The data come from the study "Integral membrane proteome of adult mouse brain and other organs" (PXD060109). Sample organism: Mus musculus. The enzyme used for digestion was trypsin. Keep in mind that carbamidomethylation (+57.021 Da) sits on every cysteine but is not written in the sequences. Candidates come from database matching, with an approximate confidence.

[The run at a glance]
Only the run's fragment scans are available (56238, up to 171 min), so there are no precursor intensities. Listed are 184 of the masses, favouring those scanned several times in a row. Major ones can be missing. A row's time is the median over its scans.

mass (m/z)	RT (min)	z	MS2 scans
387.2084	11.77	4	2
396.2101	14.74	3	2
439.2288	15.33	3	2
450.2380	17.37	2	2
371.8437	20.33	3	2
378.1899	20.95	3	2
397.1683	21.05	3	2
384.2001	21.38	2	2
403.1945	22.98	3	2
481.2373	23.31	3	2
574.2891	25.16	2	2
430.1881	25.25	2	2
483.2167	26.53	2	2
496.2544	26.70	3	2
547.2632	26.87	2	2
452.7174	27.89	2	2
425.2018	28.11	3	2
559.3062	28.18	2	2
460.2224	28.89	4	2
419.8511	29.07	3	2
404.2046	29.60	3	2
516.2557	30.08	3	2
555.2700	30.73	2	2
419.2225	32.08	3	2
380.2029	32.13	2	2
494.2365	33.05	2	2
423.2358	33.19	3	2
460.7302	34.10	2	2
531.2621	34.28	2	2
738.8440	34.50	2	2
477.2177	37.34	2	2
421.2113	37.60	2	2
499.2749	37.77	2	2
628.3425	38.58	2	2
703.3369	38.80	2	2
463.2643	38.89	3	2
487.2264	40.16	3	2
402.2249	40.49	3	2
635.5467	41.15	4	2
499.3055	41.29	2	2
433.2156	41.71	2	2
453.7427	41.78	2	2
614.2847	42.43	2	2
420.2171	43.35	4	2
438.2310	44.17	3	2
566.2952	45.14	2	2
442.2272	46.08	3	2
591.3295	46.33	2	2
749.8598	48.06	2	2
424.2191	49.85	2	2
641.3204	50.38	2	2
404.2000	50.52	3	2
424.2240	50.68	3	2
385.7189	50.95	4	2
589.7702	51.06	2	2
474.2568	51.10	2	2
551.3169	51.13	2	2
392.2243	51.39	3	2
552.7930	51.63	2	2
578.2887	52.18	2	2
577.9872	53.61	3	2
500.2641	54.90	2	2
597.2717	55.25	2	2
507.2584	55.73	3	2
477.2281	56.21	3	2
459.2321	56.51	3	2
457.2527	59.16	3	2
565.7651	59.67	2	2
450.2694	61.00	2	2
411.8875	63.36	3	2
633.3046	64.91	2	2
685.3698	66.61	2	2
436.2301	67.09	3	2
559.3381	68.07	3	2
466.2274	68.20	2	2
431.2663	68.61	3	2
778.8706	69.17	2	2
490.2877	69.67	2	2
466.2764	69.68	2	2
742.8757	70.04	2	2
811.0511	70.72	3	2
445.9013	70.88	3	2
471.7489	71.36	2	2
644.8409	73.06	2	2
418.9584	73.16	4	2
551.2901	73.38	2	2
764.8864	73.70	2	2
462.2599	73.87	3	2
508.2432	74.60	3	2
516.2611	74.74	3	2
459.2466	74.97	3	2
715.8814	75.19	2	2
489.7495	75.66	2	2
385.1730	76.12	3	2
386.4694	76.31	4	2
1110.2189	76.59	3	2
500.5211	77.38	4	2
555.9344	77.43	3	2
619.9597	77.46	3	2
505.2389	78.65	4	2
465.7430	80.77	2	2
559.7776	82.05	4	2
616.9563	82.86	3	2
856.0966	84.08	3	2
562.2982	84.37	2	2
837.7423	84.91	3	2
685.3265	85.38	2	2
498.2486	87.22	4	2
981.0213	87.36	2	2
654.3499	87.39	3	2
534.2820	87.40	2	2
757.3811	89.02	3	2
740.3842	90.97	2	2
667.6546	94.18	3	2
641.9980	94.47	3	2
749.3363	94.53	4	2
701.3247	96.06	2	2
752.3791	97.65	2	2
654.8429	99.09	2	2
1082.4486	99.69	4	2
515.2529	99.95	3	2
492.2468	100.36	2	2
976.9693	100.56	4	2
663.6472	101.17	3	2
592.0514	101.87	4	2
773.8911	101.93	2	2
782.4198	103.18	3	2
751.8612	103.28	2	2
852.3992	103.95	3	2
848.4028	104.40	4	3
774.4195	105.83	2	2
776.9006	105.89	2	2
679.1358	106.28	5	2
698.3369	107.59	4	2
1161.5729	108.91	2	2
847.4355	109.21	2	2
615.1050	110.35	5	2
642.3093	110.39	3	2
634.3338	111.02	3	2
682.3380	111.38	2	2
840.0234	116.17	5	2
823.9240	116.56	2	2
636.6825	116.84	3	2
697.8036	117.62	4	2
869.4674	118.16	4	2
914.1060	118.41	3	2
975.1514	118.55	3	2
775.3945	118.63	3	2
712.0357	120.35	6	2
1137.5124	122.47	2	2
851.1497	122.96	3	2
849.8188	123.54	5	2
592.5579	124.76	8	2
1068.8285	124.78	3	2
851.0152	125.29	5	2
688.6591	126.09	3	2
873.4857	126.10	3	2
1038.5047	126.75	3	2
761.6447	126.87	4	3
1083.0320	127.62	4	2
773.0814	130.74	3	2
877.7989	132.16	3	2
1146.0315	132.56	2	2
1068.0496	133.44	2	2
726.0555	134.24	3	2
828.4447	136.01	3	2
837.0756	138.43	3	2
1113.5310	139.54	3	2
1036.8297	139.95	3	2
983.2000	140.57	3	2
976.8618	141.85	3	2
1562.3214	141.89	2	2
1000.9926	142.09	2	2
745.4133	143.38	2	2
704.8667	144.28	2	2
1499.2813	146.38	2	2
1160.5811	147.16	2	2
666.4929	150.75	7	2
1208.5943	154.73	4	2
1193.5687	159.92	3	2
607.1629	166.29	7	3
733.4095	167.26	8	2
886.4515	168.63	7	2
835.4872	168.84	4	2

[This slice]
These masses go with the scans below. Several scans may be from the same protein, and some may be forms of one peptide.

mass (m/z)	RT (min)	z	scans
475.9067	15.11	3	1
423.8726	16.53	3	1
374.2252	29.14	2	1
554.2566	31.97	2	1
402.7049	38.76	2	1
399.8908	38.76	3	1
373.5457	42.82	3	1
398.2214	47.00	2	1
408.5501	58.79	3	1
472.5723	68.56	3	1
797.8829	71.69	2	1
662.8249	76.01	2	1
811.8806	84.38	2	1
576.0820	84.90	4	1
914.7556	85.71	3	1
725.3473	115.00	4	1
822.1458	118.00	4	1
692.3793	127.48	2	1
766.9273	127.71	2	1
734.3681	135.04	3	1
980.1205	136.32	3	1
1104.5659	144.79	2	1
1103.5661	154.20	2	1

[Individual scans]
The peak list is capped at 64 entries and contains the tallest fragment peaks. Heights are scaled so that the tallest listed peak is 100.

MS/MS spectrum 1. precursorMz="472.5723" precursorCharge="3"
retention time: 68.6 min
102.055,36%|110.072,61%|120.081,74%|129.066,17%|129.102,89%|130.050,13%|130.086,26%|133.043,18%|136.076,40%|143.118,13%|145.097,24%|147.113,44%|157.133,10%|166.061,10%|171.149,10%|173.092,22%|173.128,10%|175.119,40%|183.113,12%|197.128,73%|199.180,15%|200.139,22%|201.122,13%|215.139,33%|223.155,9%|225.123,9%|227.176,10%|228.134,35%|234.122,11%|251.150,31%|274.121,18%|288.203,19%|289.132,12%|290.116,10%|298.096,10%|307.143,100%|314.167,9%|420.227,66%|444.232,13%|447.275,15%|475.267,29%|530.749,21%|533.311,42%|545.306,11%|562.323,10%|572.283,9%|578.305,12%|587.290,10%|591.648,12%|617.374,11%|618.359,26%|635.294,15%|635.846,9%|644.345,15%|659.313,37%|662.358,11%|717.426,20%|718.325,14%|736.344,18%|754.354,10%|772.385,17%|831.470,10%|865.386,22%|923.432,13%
Ion assignments: y1 147.113 | y2 307.143 | y3 420.227 | y4 533.311 | y5 662.358 | y7 923.432 | y8(2+) 530.749 | y9(2+) 587.290 | b6 754.354 | y1-H2O 129.102 | y1-NH3 130.086 | y2-H2O 289.132 | y2-NH3 290.116 | y5-H2O 644.345 | b2-H2O 225.123 | b4-H2O 475.267 | b6-H2O 736.344 | b7-H2O 865.386 | a1 102.055 | a2 215.139 | immonium H 110.072 | immonium C(cam) 133.043
Candidate: EILHCTEIICK (0.99)
Protein: ATP-binding cassette sub-family D member 2 (Abcd2, Q61285)

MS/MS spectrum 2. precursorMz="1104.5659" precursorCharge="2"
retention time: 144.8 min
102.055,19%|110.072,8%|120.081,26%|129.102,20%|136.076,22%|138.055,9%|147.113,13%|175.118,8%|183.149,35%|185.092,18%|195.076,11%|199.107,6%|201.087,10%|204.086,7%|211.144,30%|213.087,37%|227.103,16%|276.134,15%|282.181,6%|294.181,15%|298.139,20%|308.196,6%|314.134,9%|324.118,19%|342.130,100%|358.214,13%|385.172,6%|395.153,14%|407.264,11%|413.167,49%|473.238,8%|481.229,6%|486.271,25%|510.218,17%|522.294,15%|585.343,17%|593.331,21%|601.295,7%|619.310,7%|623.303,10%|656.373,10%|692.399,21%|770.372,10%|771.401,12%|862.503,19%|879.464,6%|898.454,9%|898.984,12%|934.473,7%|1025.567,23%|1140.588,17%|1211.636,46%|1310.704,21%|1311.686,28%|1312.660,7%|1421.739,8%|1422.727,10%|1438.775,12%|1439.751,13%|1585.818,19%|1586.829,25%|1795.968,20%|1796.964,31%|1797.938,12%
Ion assignments: y1 147.113 | y2 294.181 | y3 407.264 | y4 522.294 | y5 593.331 | y6 692.399 | y8 862.503 | y9 1025.567 | y10 1140.588 | y11 1211.636 | y12 1310.704 | y13 1438.775 | y14 1585.818 | y16 1795.968 | b2 213.087 | b3 342.130 | b4 413.167 | b5 510.218 | b6 623.303 | b7 770.372 | y1-H2O 129.102 | y13-NH3 1421.739 | b2-H2O 195.076 | b3-H2O 324.118 | b4-H2O 395.153 | a2 185.092 | a3 314.134 | a4 385.172 | int(PI-CO) 183.149 | int(PE-CO) 199.107 | int(EA) 201.087 | int(PI) 211.144 | int(PE) 227.103 | int(FQ) 276.134 | int(API) 282.181 | int(PEA) 298.139 | int(PIF) 358.214 | int(PIFQ) 486.271 | int(PIFQV) 585.343 | int(PIFQVA) 656.373 | immonium E 102.055 | immonium F 120.081 | immonium Y 136.076 | y14 M+1 1586.829 | y16 M+1 1796.964
Candidate: DPEAPIFQVADYGIVADLFK (0.99)
Protein: Electron transfer flavoprotein subunit alpha, mitochondrial (Etfa, Q99LC5)

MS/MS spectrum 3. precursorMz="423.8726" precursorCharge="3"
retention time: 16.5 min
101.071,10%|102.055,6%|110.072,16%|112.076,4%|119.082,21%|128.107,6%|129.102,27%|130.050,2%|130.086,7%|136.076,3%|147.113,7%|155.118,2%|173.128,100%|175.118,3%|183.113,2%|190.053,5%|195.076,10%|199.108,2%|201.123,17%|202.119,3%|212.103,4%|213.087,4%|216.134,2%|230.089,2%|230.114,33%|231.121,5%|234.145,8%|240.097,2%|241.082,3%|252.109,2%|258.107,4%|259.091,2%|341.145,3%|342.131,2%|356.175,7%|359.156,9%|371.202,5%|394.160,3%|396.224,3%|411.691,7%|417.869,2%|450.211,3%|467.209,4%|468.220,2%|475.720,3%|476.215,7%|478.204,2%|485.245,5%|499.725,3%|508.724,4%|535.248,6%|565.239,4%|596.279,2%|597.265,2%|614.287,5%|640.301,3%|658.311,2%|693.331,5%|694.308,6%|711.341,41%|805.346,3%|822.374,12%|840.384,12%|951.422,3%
Ion assignments: y1 147.113 | y2 234.145 | y3 371.202 | y4 485.245 | y5 614.287 | y6 711.341 | y6(2+) 356.175 | y7 840.384 | y9(2+) 535.248 | b2 201.123 | y1-H2O 129.102 | y1-NH3 130.086 | y2-H2O 216.134 | y4-NH3 468.220 | y5-H2O 596.279 | y5-NH3 597.265 | y6-H2O 693.331 | y6-NH3 694.308 | y7-H2O 822.374 | y7-H2O(2+) 411.691 | y8-NH3 951.422 | y8-H2O(2+) 475.720 | y8-NH3(2+) 476.215 | b2-H2O 183.113 | a2 173.128 | p-H2O(3+) 417.869 | int(TQ-CO) 202.119 | int(TQ-H2O) 212.103 | int(TQ) 230.114 | int(QE-H2O) 240.097 | int(NH) 252.109 | int(QE) 258.107 | int(PEN) 341.145 | int(TQE) 359.156 | int(PENH) 478.204 | int(PENHS) 565.239 | immonium Q 101.071 | immonium E 102.055 | immonium H 110.072
Candidate: TVTQEPENHSK (0.99)
Protein: ATP-binding cassette sub-family D member 2 (Abcd2, Q61285)

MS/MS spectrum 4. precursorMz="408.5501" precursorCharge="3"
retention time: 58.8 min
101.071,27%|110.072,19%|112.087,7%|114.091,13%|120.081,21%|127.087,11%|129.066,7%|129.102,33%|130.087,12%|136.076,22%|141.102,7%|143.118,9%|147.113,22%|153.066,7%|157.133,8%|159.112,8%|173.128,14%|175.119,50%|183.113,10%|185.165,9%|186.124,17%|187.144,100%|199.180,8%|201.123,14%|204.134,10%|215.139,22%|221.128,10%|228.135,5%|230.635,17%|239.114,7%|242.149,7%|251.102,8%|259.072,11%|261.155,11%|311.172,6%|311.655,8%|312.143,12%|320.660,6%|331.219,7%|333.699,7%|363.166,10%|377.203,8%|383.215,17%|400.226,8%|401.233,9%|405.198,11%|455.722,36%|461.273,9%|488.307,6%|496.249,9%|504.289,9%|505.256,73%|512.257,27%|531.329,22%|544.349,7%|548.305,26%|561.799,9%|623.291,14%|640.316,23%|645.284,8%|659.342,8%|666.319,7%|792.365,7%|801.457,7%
Ion assignments: y1 175.119 | y2 331.219 | y3(2+) 230.635 | y6(2+) 405.198 | y7(2+) 455.722 | y8(2+) 505.256 | y9(2+) 561.799 | b2 215.139 | y6-NH3 792.365 | y8-H2O(2+) 496.249 | a2 187.144 | int(LVTF) 461.273 | immonium R-NH3 112.087 | immonium F 120.081
Candidate: TLVTFSDERR (0.99)
Protein: Insulin receptor (Insr, P15208)

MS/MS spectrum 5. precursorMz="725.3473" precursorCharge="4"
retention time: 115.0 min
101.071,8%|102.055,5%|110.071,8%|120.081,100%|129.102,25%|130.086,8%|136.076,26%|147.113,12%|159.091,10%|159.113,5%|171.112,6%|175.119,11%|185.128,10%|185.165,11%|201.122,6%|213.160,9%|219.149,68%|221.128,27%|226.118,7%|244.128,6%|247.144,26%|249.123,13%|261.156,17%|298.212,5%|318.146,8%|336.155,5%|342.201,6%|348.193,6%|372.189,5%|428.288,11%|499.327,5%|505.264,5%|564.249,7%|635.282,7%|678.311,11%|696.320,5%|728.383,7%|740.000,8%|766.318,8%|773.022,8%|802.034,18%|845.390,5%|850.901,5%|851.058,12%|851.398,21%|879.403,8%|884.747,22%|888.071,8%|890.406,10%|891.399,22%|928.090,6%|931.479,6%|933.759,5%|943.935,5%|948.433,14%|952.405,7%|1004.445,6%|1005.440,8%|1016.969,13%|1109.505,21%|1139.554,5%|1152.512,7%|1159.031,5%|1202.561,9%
Ion assignments: none
Candidate: none found

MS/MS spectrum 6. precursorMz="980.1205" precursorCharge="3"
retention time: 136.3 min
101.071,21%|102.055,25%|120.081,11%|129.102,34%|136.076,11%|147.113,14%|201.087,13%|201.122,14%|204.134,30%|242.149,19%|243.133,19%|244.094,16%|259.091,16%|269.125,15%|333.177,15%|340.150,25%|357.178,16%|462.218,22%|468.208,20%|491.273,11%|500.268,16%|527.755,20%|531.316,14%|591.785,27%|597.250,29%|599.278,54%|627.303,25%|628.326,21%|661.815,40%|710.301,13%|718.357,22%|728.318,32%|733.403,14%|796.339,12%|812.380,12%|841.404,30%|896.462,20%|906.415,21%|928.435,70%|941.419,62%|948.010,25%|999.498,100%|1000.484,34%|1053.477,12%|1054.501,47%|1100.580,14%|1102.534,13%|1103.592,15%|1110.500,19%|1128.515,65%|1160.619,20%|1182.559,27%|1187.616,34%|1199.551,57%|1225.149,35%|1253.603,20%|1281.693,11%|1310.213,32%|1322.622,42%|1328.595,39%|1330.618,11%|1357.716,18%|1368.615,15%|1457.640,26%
Ion assignments: none
Candidate: no reliable match

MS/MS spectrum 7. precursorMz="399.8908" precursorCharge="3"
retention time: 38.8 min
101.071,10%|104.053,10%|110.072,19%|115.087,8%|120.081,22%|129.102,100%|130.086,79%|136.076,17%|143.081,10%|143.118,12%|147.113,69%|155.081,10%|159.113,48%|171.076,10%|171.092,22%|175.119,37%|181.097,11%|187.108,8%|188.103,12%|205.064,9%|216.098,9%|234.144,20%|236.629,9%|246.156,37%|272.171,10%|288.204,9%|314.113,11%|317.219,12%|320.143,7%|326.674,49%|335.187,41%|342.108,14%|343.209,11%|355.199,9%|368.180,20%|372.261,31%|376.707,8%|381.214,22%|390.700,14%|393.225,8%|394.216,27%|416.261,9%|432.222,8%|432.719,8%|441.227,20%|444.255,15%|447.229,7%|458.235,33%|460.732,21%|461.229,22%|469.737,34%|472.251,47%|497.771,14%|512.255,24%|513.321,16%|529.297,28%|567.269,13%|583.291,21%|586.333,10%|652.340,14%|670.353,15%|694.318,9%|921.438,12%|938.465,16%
Ion assignments: none
Candidate: unknown

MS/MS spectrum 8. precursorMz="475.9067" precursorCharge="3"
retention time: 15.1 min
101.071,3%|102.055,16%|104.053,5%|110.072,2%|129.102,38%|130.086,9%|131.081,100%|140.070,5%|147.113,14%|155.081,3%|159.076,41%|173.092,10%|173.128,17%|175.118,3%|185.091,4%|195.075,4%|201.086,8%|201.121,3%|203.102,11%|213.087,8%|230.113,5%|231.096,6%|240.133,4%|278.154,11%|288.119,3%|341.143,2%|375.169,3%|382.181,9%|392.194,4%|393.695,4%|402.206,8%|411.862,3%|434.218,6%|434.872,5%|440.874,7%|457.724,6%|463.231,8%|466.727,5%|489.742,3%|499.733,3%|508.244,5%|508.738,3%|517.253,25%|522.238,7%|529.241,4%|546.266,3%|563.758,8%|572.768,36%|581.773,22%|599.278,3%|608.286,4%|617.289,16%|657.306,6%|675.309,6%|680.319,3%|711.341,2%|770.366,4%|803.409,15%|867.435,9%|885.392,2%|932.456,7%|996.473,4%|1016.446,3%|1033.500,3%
Against scan 3, this peptide measures about 156.10 Da heavier. Shared peaks include scan 3's b2. Shifted by that mass, divided by the ion's charge: that scan's y6 to 867.435 (y7 here), y6(2+) to 434.218 (y7(2+) here), y7 to 996.473 (y8 here).
Ion assignments: y1 175.118 | y7 867.435 | y7(2+) 434.218 | y8 996.473 | b2 201.121 | y8-H2O(2+) 489.742 | b11-H2O(2+) 617.289 | a2 173.128 | immonium Q 101.071 | immonium E 102.055 | immonium H 110.072
Candidate: TVTQEPENHSKR (0.90)
Protein: ATP-binding cassette sub-family D member 2 (Abcd2, Q61285)

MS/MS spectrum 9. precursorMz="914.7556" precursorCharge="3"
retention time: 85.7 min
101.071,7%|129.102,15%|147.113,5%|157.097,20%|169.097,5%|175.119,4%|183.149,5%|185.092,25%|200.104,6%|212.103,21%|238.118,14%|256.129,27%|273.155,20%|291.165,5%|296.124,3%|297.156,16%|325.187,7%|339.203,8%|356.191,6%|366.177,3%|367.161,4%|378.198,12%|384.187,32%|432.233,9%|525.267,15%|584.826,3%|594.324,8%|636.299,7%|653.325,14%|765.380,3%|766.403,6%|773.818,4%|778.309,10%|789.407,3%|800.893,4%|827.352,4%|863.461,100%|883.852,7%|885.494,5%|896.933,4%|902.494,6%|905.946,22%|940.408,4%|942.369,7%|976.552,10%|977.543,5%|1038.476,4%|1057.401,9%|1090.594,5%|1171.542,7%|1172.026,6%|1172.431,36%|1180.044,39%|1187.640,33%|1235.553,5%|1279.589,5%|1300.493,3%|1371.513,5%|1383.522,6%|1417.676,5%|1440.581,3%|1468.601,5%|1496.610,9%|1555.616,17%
Ion assignments: y1 147.113 | y3 291.165 | y4 378.198 | y5 525.267 | y6 653.325 | y7 766.403 | y8 863.461 | y8(2+) 432.233 | y9 976.552 | y10 1090.594 | y11 1187.640 | y11(2+) 594.324 | y13 1417.676 | y18(2+) 1038.476 | y21(2+) 1180.044 | y23(2+) 1279.589 | b2 185.092 | b3 256.129 | b4 384.187 | b13 1440.581 | b14 1555.616 | b14(2+) 778.309 | b16(2+) 883.852 | b17(2+) 940.408 | y1-H2O 129.102 | y3-H2O 273.155 | y6-NH3 636.299 | y21-NH3(2+) 1171.542 | y22-NH3(2+) 1235.553 | b3-H2O 238.118 | b4-H2O 366.177 | b4-NH3 367.161 | a2 157.097 | a4 356.191 | int(PA) 169.097 | int(AQ) 200.104 | int(PN) 212.103 | int(PAQ) 297.156 | int(PNL) 325.187 | int(PIQ) 339.203 | immonium Q 101.071
Candidate: SPAQPADREEEDDDPNLPIQFSGSK (0.99)
Protein: Ubiquinol-cytochrome c reductase complex assembly factor 4 (Uqcc4, Q6RUT7)

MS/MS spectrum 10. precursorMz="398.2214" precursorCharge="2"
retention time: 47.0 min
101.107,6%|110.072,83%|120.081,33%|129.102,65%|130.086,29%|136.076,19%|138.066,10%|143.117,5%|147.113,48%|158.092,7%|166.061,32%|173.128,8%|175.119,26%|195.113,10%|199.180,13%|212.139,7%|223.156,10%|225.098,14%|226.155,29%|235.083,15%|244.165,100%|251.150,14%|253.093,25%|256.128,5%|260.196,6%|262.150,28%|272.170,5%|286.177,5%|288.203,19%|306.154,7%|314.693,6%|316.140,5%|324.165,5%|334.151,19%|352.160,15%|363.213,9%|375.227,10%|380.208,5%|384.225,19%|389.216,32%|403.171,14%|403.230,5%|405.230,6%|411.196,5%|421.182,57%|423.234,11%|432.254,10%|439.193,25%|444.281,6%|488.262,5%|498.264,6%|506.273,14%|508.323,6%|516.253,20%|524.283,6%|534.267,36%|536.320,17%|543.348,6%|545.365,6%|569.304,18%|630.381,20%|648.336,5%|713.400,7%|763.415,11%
Ion assignments: y1 147.113 | y2 244.165 | y4 444.281 | y5 543.348 | y6 630.381 | b1 166.061 | b2 253.093 | b3 352.160 | b4 439.193 | y1-H2O 129.102 | y1-NH3 130.086 | y2-H2O 226.155 | b2-H2O 235.083 | b3-H2O 334.151 | b4-H2O 421.182 | b5-H2O 534.267 | a1 138.066 | a2 225.098 | a3 324.165 | a4 411.196 | p-H2O(2+) 389.216 | immonium K 101.107 | immonium H 110.072
Candidate: [+27.9949]-HSVSLPK (0.90)
Protein: MICOS complex subunit Mic27 (Apool, Q78IK4)

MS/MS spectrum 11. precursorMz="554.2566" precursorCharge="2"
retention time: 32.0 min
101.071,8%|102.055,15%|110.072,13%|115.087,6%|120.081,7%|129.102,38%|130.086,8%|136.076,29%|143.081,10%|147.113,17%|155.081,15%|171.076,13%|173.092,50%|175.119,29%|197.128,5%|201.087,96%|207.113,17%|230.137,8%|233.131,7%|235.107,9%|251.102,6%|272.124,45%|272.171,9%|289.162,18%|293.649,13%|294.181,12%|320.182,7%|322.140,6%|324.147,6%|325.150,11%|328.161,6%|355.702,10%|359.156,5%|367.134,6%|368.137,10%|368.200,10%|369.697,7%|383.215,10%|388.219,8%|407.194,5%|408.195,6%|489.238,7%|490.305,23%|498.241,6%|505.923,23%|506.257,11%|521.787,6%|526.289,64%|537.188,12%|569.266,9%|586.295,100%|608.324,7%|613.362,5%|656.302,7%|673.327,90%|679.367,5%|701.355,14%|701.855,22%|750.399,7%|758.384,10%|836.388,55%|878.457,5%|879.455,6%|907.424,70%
Ion assignments: y1 175.119 | y2 289.162 | y4 489.238 | y5 586.295 | y5(2+) 293.649 | y6 673.327 | y7 836.388 | y8 907.424 | b2 201.087 | b3 272.124 | y5-NH3 569.266 | y6-NH3 656.302 | y6-H2O(2+) 328.161 | a2 173.092 | int(AY-CO) 207.113 | int(AY) 235.107 | int(YS) 251.102 | int(AYS) 322.140 | immonium E 102.055 | immonium Y 136.076
Candidate: AEAYSPAENR (0.99)
Protein: ATP-binding cassette sub-family D member 2 (Abcd2, Q61285)

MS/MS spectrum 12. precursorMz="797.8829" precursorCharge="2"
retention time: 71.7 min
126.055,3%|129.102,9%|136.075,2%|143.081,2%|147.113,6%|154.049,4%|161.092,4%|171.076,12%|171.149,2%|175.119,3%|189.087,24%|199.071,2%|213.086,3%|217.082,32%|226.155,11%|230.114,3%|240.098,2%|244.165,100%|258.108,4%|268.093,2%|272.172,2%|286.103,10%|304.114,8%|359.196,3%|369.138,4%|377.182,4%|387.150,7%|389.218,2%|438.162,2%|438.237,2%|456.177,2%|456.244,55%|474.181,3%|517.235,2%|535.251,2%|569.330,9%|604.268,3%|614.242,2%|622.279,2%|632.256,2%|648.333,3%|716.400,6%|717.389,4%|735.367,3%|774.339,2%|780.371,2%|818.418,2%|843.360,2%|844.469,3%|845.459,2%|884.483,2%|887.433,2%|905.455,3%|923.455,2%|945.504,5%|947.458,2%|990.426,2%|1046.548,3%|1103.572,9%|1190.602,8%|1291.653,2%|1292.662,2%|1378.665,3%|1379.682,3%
Ion assignments: y1 147.113 | y2 244.165 | y3 359.196 | y4 456.244 | y5 569.330 | y6 716.400 | y8 945.504 | y9 1046.548 | y10 1103.572 | y11 1190.602 | y12 1291.653 | b2 217.082 | b3 304.114 | y1-H2O 129.102 | y2-H2O 226.155 | y4-H2O 438.237 | b2-H2O 199.071 | b3-H2O 286.103 | b4-H2O 387.150 | b5-H2O 474.181 | b7-H2O 632.256 | a2 189.087 | int(PD) 213.086 | int(TQ) 230.114 | int(TQF) 377.182 | int(QFI) 389.218 | y12 M+1 1292.662
Candidate: SESTSGTTQFIPDPK (0.99)
Protein: MICOS complex subunit Mic27 (Apool, Q78IK4)

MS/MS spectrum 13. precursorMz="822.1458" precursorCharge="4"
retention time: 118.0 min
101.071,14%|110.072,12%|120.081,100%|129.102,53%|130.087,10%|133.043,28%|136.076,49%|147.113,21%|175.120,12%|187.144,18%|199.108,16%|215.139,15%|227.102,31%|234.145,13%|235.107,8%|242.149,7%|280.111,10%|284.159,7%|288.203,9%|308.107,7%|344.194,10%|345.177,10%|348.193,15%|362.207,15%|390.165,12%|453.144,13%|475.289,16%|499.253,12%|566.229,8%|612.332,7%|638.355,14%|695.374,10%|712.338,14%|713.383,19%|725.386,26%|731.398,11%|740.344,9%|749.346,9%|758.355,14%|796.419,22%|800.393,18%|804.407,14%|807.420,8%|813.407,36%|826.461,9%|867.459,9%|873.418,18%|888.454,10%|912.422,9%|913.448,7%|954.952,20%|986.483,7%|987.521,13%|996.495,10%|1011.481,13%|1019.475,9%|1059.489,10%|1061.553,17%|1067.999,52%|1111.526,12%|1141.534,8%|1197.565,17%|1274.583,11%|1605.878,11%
Ion assignments: y1 147.113 | y2 234.145 | y3 362.207 | y4 475.289 | y5 638.355 | y6 725.386 | y7 796.419 | y8 867.459 | y9 996.495 | y10 1111.526 | y11 1274.583 | y16(2+) 873.418 | y17(2+) 954.952 | y18(2+) 1019.475 | y19(2+) 1067.999 | y19(3+) 712.338 | y20(2+) 1141.534 | b2 215.139 | b7 731.398 | y1-H2O 129.102 | y1-NH3 130.087 | y3-H2O 344.194 | y3-NH3 345.177 | y19-NH3(2+) 1059.489 | b5-H2O 499.253 | b6-H2O 612.332 | b7-H2O 713.383 | b8-H2O 826.461 | b9-H2O 986.483 | a2 187.144 | int(PE-CO) 199.108 | int(PE) 227.102 | int(IQ) 242.149 | int(CF-CO) 280.111 | int(CF) 308.107 | int(PEY) 390.165 | immonium Q 101.071 | immonium F 120.081 | immonium C(cam) 133.043 | immonium Y 136.076
Candidate: ITQSSLTICFPEYTGANKYDEAASYIQSK (0.99)
Protein: Guanine nucleotide-binding protein G(i) subunit alpha-2 (Gnai2, P08752)

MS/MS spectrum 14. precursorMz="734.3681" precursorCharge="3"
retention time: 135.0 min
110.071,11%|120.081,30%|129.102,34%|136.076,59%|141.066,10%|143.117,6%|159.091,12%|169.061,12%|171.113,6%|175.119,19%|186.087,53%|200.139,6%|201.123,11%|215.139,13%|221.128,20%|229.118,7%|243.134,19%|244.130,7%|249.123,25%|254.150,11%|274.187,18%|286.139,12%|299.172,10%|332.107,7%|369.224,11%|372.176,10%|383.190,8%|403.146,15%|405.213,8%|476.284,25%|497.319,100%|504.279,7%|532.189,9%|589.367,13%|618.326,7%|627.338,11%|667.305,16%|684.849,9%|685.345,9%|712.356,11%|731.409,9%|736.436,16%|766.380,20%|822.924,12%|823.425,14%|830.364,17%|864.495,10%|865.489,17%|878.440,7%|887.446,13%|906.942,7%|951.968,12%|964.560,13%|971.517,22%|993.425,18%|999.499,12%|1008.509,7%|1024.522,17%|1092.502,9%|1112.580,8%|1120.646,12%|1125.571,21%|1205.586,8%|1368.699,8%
Ion assignments: y1 175.119 | y4 476.284 | y5 589.367 | y6 736.436 | y7 864.495 | y8 1024.522 | y9 1125.571 | y10(2+) 627.338 | y11 1368.699 | y11(2+) 684.849 | y12(2+) 766.380 | y13(2+) 822.924 | y14(2+) 887.446 | y15(2+) 951.968 | y16(2+) 1008.509 | b2 186.087 | b3 299.172 | y10-H2O(2+) 618.326 | y14-H2O(2+) 878.440 | y16-H2O(2+) 999.499 | b2-NH3 169.061 | int(LS) 201.123 | int(IT) 215.139 | int(LE) 243.134 | int(DK) 244.130 | int(LEE) 372.176 | immonium F 120.081 | immonium Y 136.076 | y11(2+) M+1 685.345 | y13(2+) M+1 823.425
Candidate: ANLEELYDKTCQFLSITR (0.99)
Protein: Required for meiotic nuclear division protein 1 homolog (Rmnd1, Q8CI78)

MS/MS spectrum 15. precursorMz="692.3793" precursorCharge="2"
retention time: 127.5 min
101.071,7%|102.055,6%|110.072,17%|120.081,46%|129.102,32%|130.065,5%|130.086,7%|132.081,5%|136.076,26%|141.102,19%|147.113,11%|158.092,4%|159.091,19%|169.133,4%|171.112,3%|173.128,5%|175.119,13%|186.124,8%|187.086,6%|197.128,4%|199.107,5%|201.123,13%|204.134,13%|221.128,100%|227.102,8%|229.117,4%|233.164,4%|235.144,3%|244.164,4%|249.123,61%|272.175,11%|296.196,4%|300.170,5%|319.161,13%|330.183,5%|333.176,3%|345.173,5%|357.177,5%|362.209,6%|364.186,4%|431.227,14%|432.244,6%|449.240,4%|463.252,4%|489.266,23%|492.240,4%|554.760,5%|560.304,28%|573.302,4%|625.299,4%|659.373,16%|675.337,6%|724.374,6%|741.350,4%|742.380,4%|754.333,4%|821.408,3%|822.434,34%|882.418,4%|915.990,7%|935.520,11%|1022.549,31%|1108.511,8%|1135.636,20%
Ion assignments: y1 147.113 | y2 204.134 | y3 319.161 | y4 432.244 | y5 489.266 | y6 560.304 | y7 659.373 | y8 822.434 | y9 935.520 | y10 1022.549 | y11 1135.636 | b2 249.123 | b3 362.209 | b4 449.240 | y1-H2O 129.102 | y1-NH3 130.086 | y2-H2O 186.124 | b4-H2O 431.227 | a2 221.128 | int(VA) 171.112 | int(LS-CO) 173.128 | int(LS) 201.123 | int(LD) 229.117 | int(AGLD) 357.177 | int(SIY) 364.186 | int(SIYV) 463.252 | immonium F 120.081 | immonium Y 136.076
Candidate: TFLSIYVAGLDGK (0.99)
Protein: ATP-binding cassette sub-family D member 2 (Abcd2, Q61285)

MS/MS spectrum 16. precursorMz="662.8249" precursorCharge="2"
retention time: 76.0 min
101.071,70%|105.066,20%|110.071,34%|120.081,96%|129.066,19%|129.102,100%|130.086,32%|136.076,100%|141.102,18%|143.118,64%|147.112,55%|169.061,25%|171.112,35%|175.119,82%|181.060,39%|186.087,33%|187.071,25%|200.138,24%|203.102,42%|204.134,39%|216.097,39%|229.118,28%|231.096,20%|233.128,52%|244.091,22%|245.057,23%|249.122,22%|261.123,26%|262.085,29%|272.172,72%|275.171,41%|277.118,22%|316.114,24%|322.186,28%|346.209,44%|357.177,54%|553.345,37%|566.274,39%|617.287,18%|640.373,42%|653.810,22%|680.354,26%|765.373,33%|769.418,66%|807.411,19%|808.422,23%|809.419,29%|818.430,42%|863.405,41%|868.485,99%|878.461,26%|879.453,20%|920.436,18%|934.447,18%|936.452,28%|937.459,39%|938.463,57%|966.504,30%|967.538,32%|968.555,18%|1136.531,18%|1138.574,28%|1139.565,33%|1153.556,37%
Ion assignments: none
Candidate: no confident match

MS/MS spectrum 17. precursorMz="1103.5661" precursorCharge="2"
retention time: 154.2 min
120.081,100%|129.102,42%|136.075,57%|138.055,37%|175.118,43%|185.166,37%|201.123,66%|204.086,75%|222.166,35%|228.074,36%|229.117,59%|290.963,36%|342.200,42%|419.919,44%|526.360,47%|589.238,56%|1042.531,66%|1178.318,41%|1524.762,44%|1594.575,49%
Ion assignments: none
Candidate: unidentified

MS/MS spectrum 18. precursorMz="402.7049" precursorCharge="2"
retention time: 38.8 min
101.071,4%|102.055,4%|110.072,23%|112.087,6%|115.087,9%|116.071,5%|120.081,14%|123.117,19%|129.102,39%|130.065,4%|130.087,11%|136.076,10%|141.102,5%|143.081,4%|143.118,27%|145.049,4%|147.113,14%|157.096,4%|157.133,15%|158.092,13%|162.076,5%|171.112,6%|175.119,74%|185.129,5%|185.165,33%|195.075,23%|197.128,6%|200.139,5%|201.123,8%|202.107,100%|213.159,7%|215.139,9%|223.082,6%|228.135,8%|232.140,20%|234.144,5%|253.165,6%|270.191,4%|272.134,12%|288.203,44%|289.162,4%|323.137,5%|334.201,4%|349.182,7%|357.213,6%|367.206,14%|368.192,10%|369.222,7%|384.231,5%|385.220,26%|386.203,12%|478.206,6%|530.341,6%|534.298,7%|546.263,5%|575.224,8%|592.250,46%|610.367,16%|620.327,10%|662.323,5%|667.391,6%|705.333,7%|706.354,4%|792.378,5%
Ion assignments: y1 175.119 | y2 232.140 | y4 478.206 | y5 592.250 | y6 705.333 | b2 213.159 | y1-NH3 158.092 | y5-NH3 575.224 | a2 185.165 | immonium R-NH3 112.087
Candidate: VINMDGR (0.95)
Protein: ATP-binding cassette sub-family D member 2 (Abcd2, Q61285)

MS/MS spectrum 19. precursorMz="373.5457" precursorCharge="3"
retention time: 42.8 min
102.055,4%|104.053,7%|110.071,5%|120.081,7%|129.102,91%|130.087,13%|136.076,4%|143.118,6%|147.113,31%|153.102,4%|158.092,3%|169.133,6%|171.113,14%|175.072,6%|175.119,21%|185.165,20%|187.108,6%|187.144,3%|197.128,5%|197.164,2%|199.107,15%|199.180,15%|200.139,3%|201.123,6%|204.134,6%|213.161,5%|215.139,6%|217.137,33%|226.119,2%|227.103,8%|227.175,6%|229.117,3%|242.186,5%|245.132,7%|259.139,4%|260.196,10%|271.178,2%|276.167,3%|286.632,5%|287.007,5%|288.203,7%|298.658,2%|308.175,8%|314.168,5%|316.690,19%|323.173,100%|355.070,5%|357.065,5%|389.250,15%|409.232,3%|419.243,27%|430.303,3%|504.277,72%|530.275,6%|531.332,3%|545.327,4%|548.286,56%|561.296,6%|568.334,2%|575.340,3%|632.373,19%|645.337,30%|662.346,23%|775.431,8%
Ion assignments: y1 175.119 | y2 288.203 | y6 632.373 | y6(2+) 316.690 | y1-NH3 158.092 | y2-NH3 271.178 | y6-NH3(2+) 308.175 | a1 102.055 | immonium M 104.053
Candidate: [+42.0106]-SMILSASVIR (0.70)
Protein: Vesicle-trafficking protein SEC22a (Sec22a, Q8BH47), if the peptide is right

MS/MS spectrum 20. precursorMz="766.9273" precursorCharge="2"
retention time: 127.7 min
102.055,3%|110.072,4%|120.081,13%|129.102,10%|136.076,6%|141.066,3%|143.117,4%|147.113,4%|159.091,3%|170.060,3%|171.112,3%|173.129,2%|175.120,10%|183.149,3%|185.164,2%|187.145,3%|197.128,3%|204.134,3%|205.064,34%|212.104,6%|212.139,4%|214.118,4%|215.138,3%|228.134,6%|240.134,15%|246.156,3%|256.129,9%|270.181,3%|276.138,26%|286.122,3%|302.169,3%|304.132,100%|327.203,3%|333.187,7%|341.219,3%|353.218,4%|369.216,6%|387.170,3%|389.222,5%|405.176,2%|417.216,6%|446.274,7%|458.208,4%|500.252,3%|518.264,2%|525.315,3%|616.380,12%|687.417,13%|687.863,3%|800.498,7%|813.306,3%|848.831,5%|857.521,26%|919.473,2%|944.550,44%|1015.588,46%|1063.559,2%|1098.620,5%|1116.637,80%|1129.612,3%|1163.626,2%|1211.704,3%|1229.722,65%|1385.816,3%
Ion assignments: y1 175.120 | y2 246.156 | y3 333.187 | y4 446.274 | y6 616.380 | y7 687.417 | y8 800.498 | y9 857.521 | y10 944.550 | y11 1015.588 | y12 1116.637 | y13 1229.722 | y15 1385.816 | b2 205.064 | b3 304.132 | b4 417.216 | b5 518.264 | y12-H2O 1098.620 | y13-H2O 1211.704 | b2-CH4SO 141.066 | b3-CH4SO 240.134 | b3-H2O 286.122 | b4-CH4SO 353.218 | b5-H2O 500.252 | a3 276.138 | a4 389.222 | int(GL-CO) 143.117 | int(GL) 171.112 | int(IT-CO) 187.145 | int(IT-H2O) 197.128 | int(IT) 215.138 | int(GVI) 270.181
Candidate: M[+15.9949]GVITASGLAGLLSAR (0.99)
Protein: MICOS complex subunit Mic27 (Apool, Q78IK4)

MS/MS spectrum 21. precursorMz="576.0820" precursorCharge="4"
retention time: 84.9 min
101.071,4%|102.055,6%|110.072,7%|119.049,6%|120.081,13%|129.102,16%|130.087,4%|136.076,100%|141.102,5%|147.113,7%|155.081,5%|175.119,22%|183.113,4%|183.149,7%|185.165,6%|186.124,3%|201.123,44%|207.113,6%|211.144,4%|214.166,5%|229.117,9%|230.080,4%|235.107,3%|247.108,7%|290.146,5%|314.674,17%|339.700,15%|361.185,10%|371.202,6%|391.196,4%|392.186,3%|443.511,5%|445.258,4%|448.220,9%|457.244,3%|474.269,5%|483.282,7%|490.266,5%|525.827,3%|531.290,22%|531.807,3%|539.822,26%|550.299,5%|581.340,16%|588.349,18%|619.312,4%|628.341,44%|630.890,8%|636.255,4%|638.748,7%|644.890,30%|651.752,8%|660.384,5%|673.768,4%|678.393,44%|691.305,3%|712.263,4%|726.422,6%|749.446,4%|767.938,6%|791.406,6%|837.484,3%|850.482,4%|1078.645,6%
Ion assignments: y1 147.113 | y3 371.202 | y5 581.340 | y6 678.393 | y6(2+) 339.700 | y8 850.482 | b8(2+) 483.282 | b9 1078.645 | b9(2+) 539.822 | b10(2+) 588.349 | b11(2+) 644.890 | b12(2+) 726.422 | y1-H2O 129.102 | y1-NH3 130.087 | y6-H2O 660.384 | b2-H2O(2+) 120.081 | b8-H2O(2+) 474.269 | b13-H2O(2+) 767.938 | int(LP-CO) 183.149 | int(LP) 211.144 | int(PPLH) 445.258 | immonium Q 101.071 | immonium H 110.072 | immonium Y 136.076
Candidate: KQLVRPDQLPIYTAPPLHSK (0.99)
Protein: MICOS complex subunit Mic27 (Apool, Q78IK4)

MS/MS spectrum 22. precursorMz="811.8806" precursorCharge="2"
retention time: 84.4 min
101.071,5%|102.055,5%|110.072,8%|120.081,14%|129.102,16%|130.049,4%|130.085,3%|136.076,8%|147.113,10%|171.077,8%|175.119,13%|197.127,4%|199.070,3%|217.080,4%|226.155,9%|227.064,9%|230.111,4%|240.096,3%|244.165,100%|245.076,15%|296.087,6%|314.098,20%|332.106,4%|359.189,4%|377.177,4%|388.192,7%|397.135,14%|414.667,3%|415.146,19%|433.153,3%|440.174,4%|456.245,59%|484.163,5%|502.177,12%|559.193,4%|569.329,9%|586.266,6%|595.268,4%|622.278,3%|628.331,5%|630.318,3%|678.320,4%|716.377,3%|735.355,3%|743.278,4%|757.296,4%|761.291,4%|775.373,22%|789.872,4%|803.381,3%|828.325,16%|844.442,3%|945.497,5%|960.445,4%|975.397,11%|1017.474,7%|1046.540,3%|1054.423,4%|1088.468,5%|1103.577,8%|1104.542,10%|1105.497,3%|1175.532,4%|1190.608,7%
Relative to scan 12, the neutral mass is about 28.00 Da heavier. Shared peaks include scan 12's y2, y3, y4, y5, y8, y9, y10 and y11. Moved by the same mass: that scan's b2 to 245.076, b3 to 332.106.
Ion assignments: y1 147.113 | y2 244.165 | y3 359.189 | y4 456.245 | y5 569.329 | y7 844.442 | y8 945.497 | y9 1046.540 | y10 1103.577 | y11 1190.608 | b2 245.076 | b3 332.106 | b4 433.153 | b10 1054.423 | y1-H2O 129.102 | y1-NH3 130.085 | y2-H2O 226.155 | b2-H2O 227.064 | b3-H2O 314.098 | b4-H2O 415.146 | b5-H2O 502.177 | b6-H2O 559.193 | b8-H2O 761.291 | a2 217.080 | p-NH3(2+) 803.381 | int(TQ) 230.111 | int(TQF) 377.177 | immonium Q 101.071 | immonium E 102.055 | immonium F 120.081
Candidate: [+27.9949]-SESTSGTTQFIPDPK (0.75); else S[+27.9949]ESTSGTTQFIPDPK (0.10)
Protein: MICOS complex subunit Mic27 (Apool, Q78IK4)

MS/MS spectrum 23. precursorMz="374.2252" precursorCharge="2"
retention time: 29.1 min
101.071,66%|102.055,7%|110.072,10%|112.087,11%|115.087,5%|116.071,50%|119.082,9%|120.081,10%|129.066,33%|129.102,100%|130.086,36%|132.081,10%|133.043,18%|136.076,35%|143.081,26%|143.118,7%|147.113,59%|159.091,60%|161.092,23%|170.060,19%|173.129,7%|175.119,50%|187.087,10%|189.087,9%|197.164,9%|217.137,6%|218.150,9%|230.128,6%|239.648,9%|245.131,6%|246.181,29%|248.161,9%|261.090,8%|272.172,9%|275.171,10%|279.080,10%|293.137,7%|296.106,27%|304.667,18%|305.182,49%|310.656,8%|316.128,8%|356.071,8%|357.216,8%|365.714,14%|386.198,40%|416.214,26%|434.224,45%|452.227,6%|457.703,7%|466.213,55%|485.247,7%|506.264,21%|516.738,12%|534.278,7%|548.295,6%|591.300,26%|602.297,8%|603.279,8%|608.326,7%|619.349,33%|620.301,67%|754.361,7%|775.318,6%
Ion assignments: none
Candidate: none found

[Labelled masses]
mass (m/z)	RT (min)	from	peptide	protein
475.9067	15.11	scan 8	TVTQEPENHSKR	Abcd2
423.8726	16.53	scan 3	TVTQEPENHSK	Abcd2
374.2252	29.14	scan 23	unassigned	-
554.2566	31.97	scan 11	AEAYSPAENR	Abcd2
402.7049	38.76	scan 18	VINMDGR	Abcd2
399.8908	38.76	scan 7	unassigned	-
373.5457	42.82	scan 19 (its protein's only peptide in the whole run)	[+42.0106]-SMILSASVIR (uncertain)	Sec22a, if the peptide is right (rests on one peptide)
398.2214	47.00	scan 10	[+27.9949]-HSVSLPK	Apool
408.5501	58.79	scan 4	TLVTFSDERR	Insr
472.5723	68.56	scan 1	EILHCTEIICK	Abcd2
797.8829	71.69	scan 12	SESTSGTTQFIPDPK	Apool
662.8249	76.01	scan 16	unassigned	-
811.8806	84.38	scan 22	[+27.9949]-SESTSGTTQFIPDPK (site uncertain)	Apool
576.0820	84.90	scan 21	KQLVRPDQLPIYTAPPLHSK	Apool
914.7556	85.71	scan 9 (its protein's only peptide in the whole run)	SPAQPADREEEDDDPNLPIQFSGSK	Uqcc4 (rests on one peptide)
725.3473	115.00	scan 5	unassigned	-
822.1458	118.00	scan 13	ITQSSLTICFPEYTGANKYDEAASYIQSK	Gnai2
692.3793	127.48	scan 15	TFLSIYVAGLDGK	Abcd2
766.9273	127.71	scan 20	M[+15.9949]GVITASGLAGLLSAR	Apool
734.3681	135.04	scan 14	ANLEELYDKTCQFLSITR	Rmnd1
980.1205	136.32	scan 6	unassigned	-
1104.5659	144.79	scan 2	DPEAPIFQVADYGIVADLFK	Etfa
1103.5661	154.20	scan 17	unassigned	-

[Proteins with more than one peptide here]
- Scans 1, 3, 8, 11, 15 and 18: 6 peptides of ATP-binding cassette sub-family D member 2 (Abcd2, Q61285). These scans cover residues 54-74, 118-130, 196-202 and 443-454 of its 741 residues.
- Scans 10, 12, 20, 21 and 22: 4 peptides of MICOS complex subunit Mic27 (Apool, Q78IK4). These scans cover residues 33-52, 115-130, 216-222 and 232-246 of its 265 residues.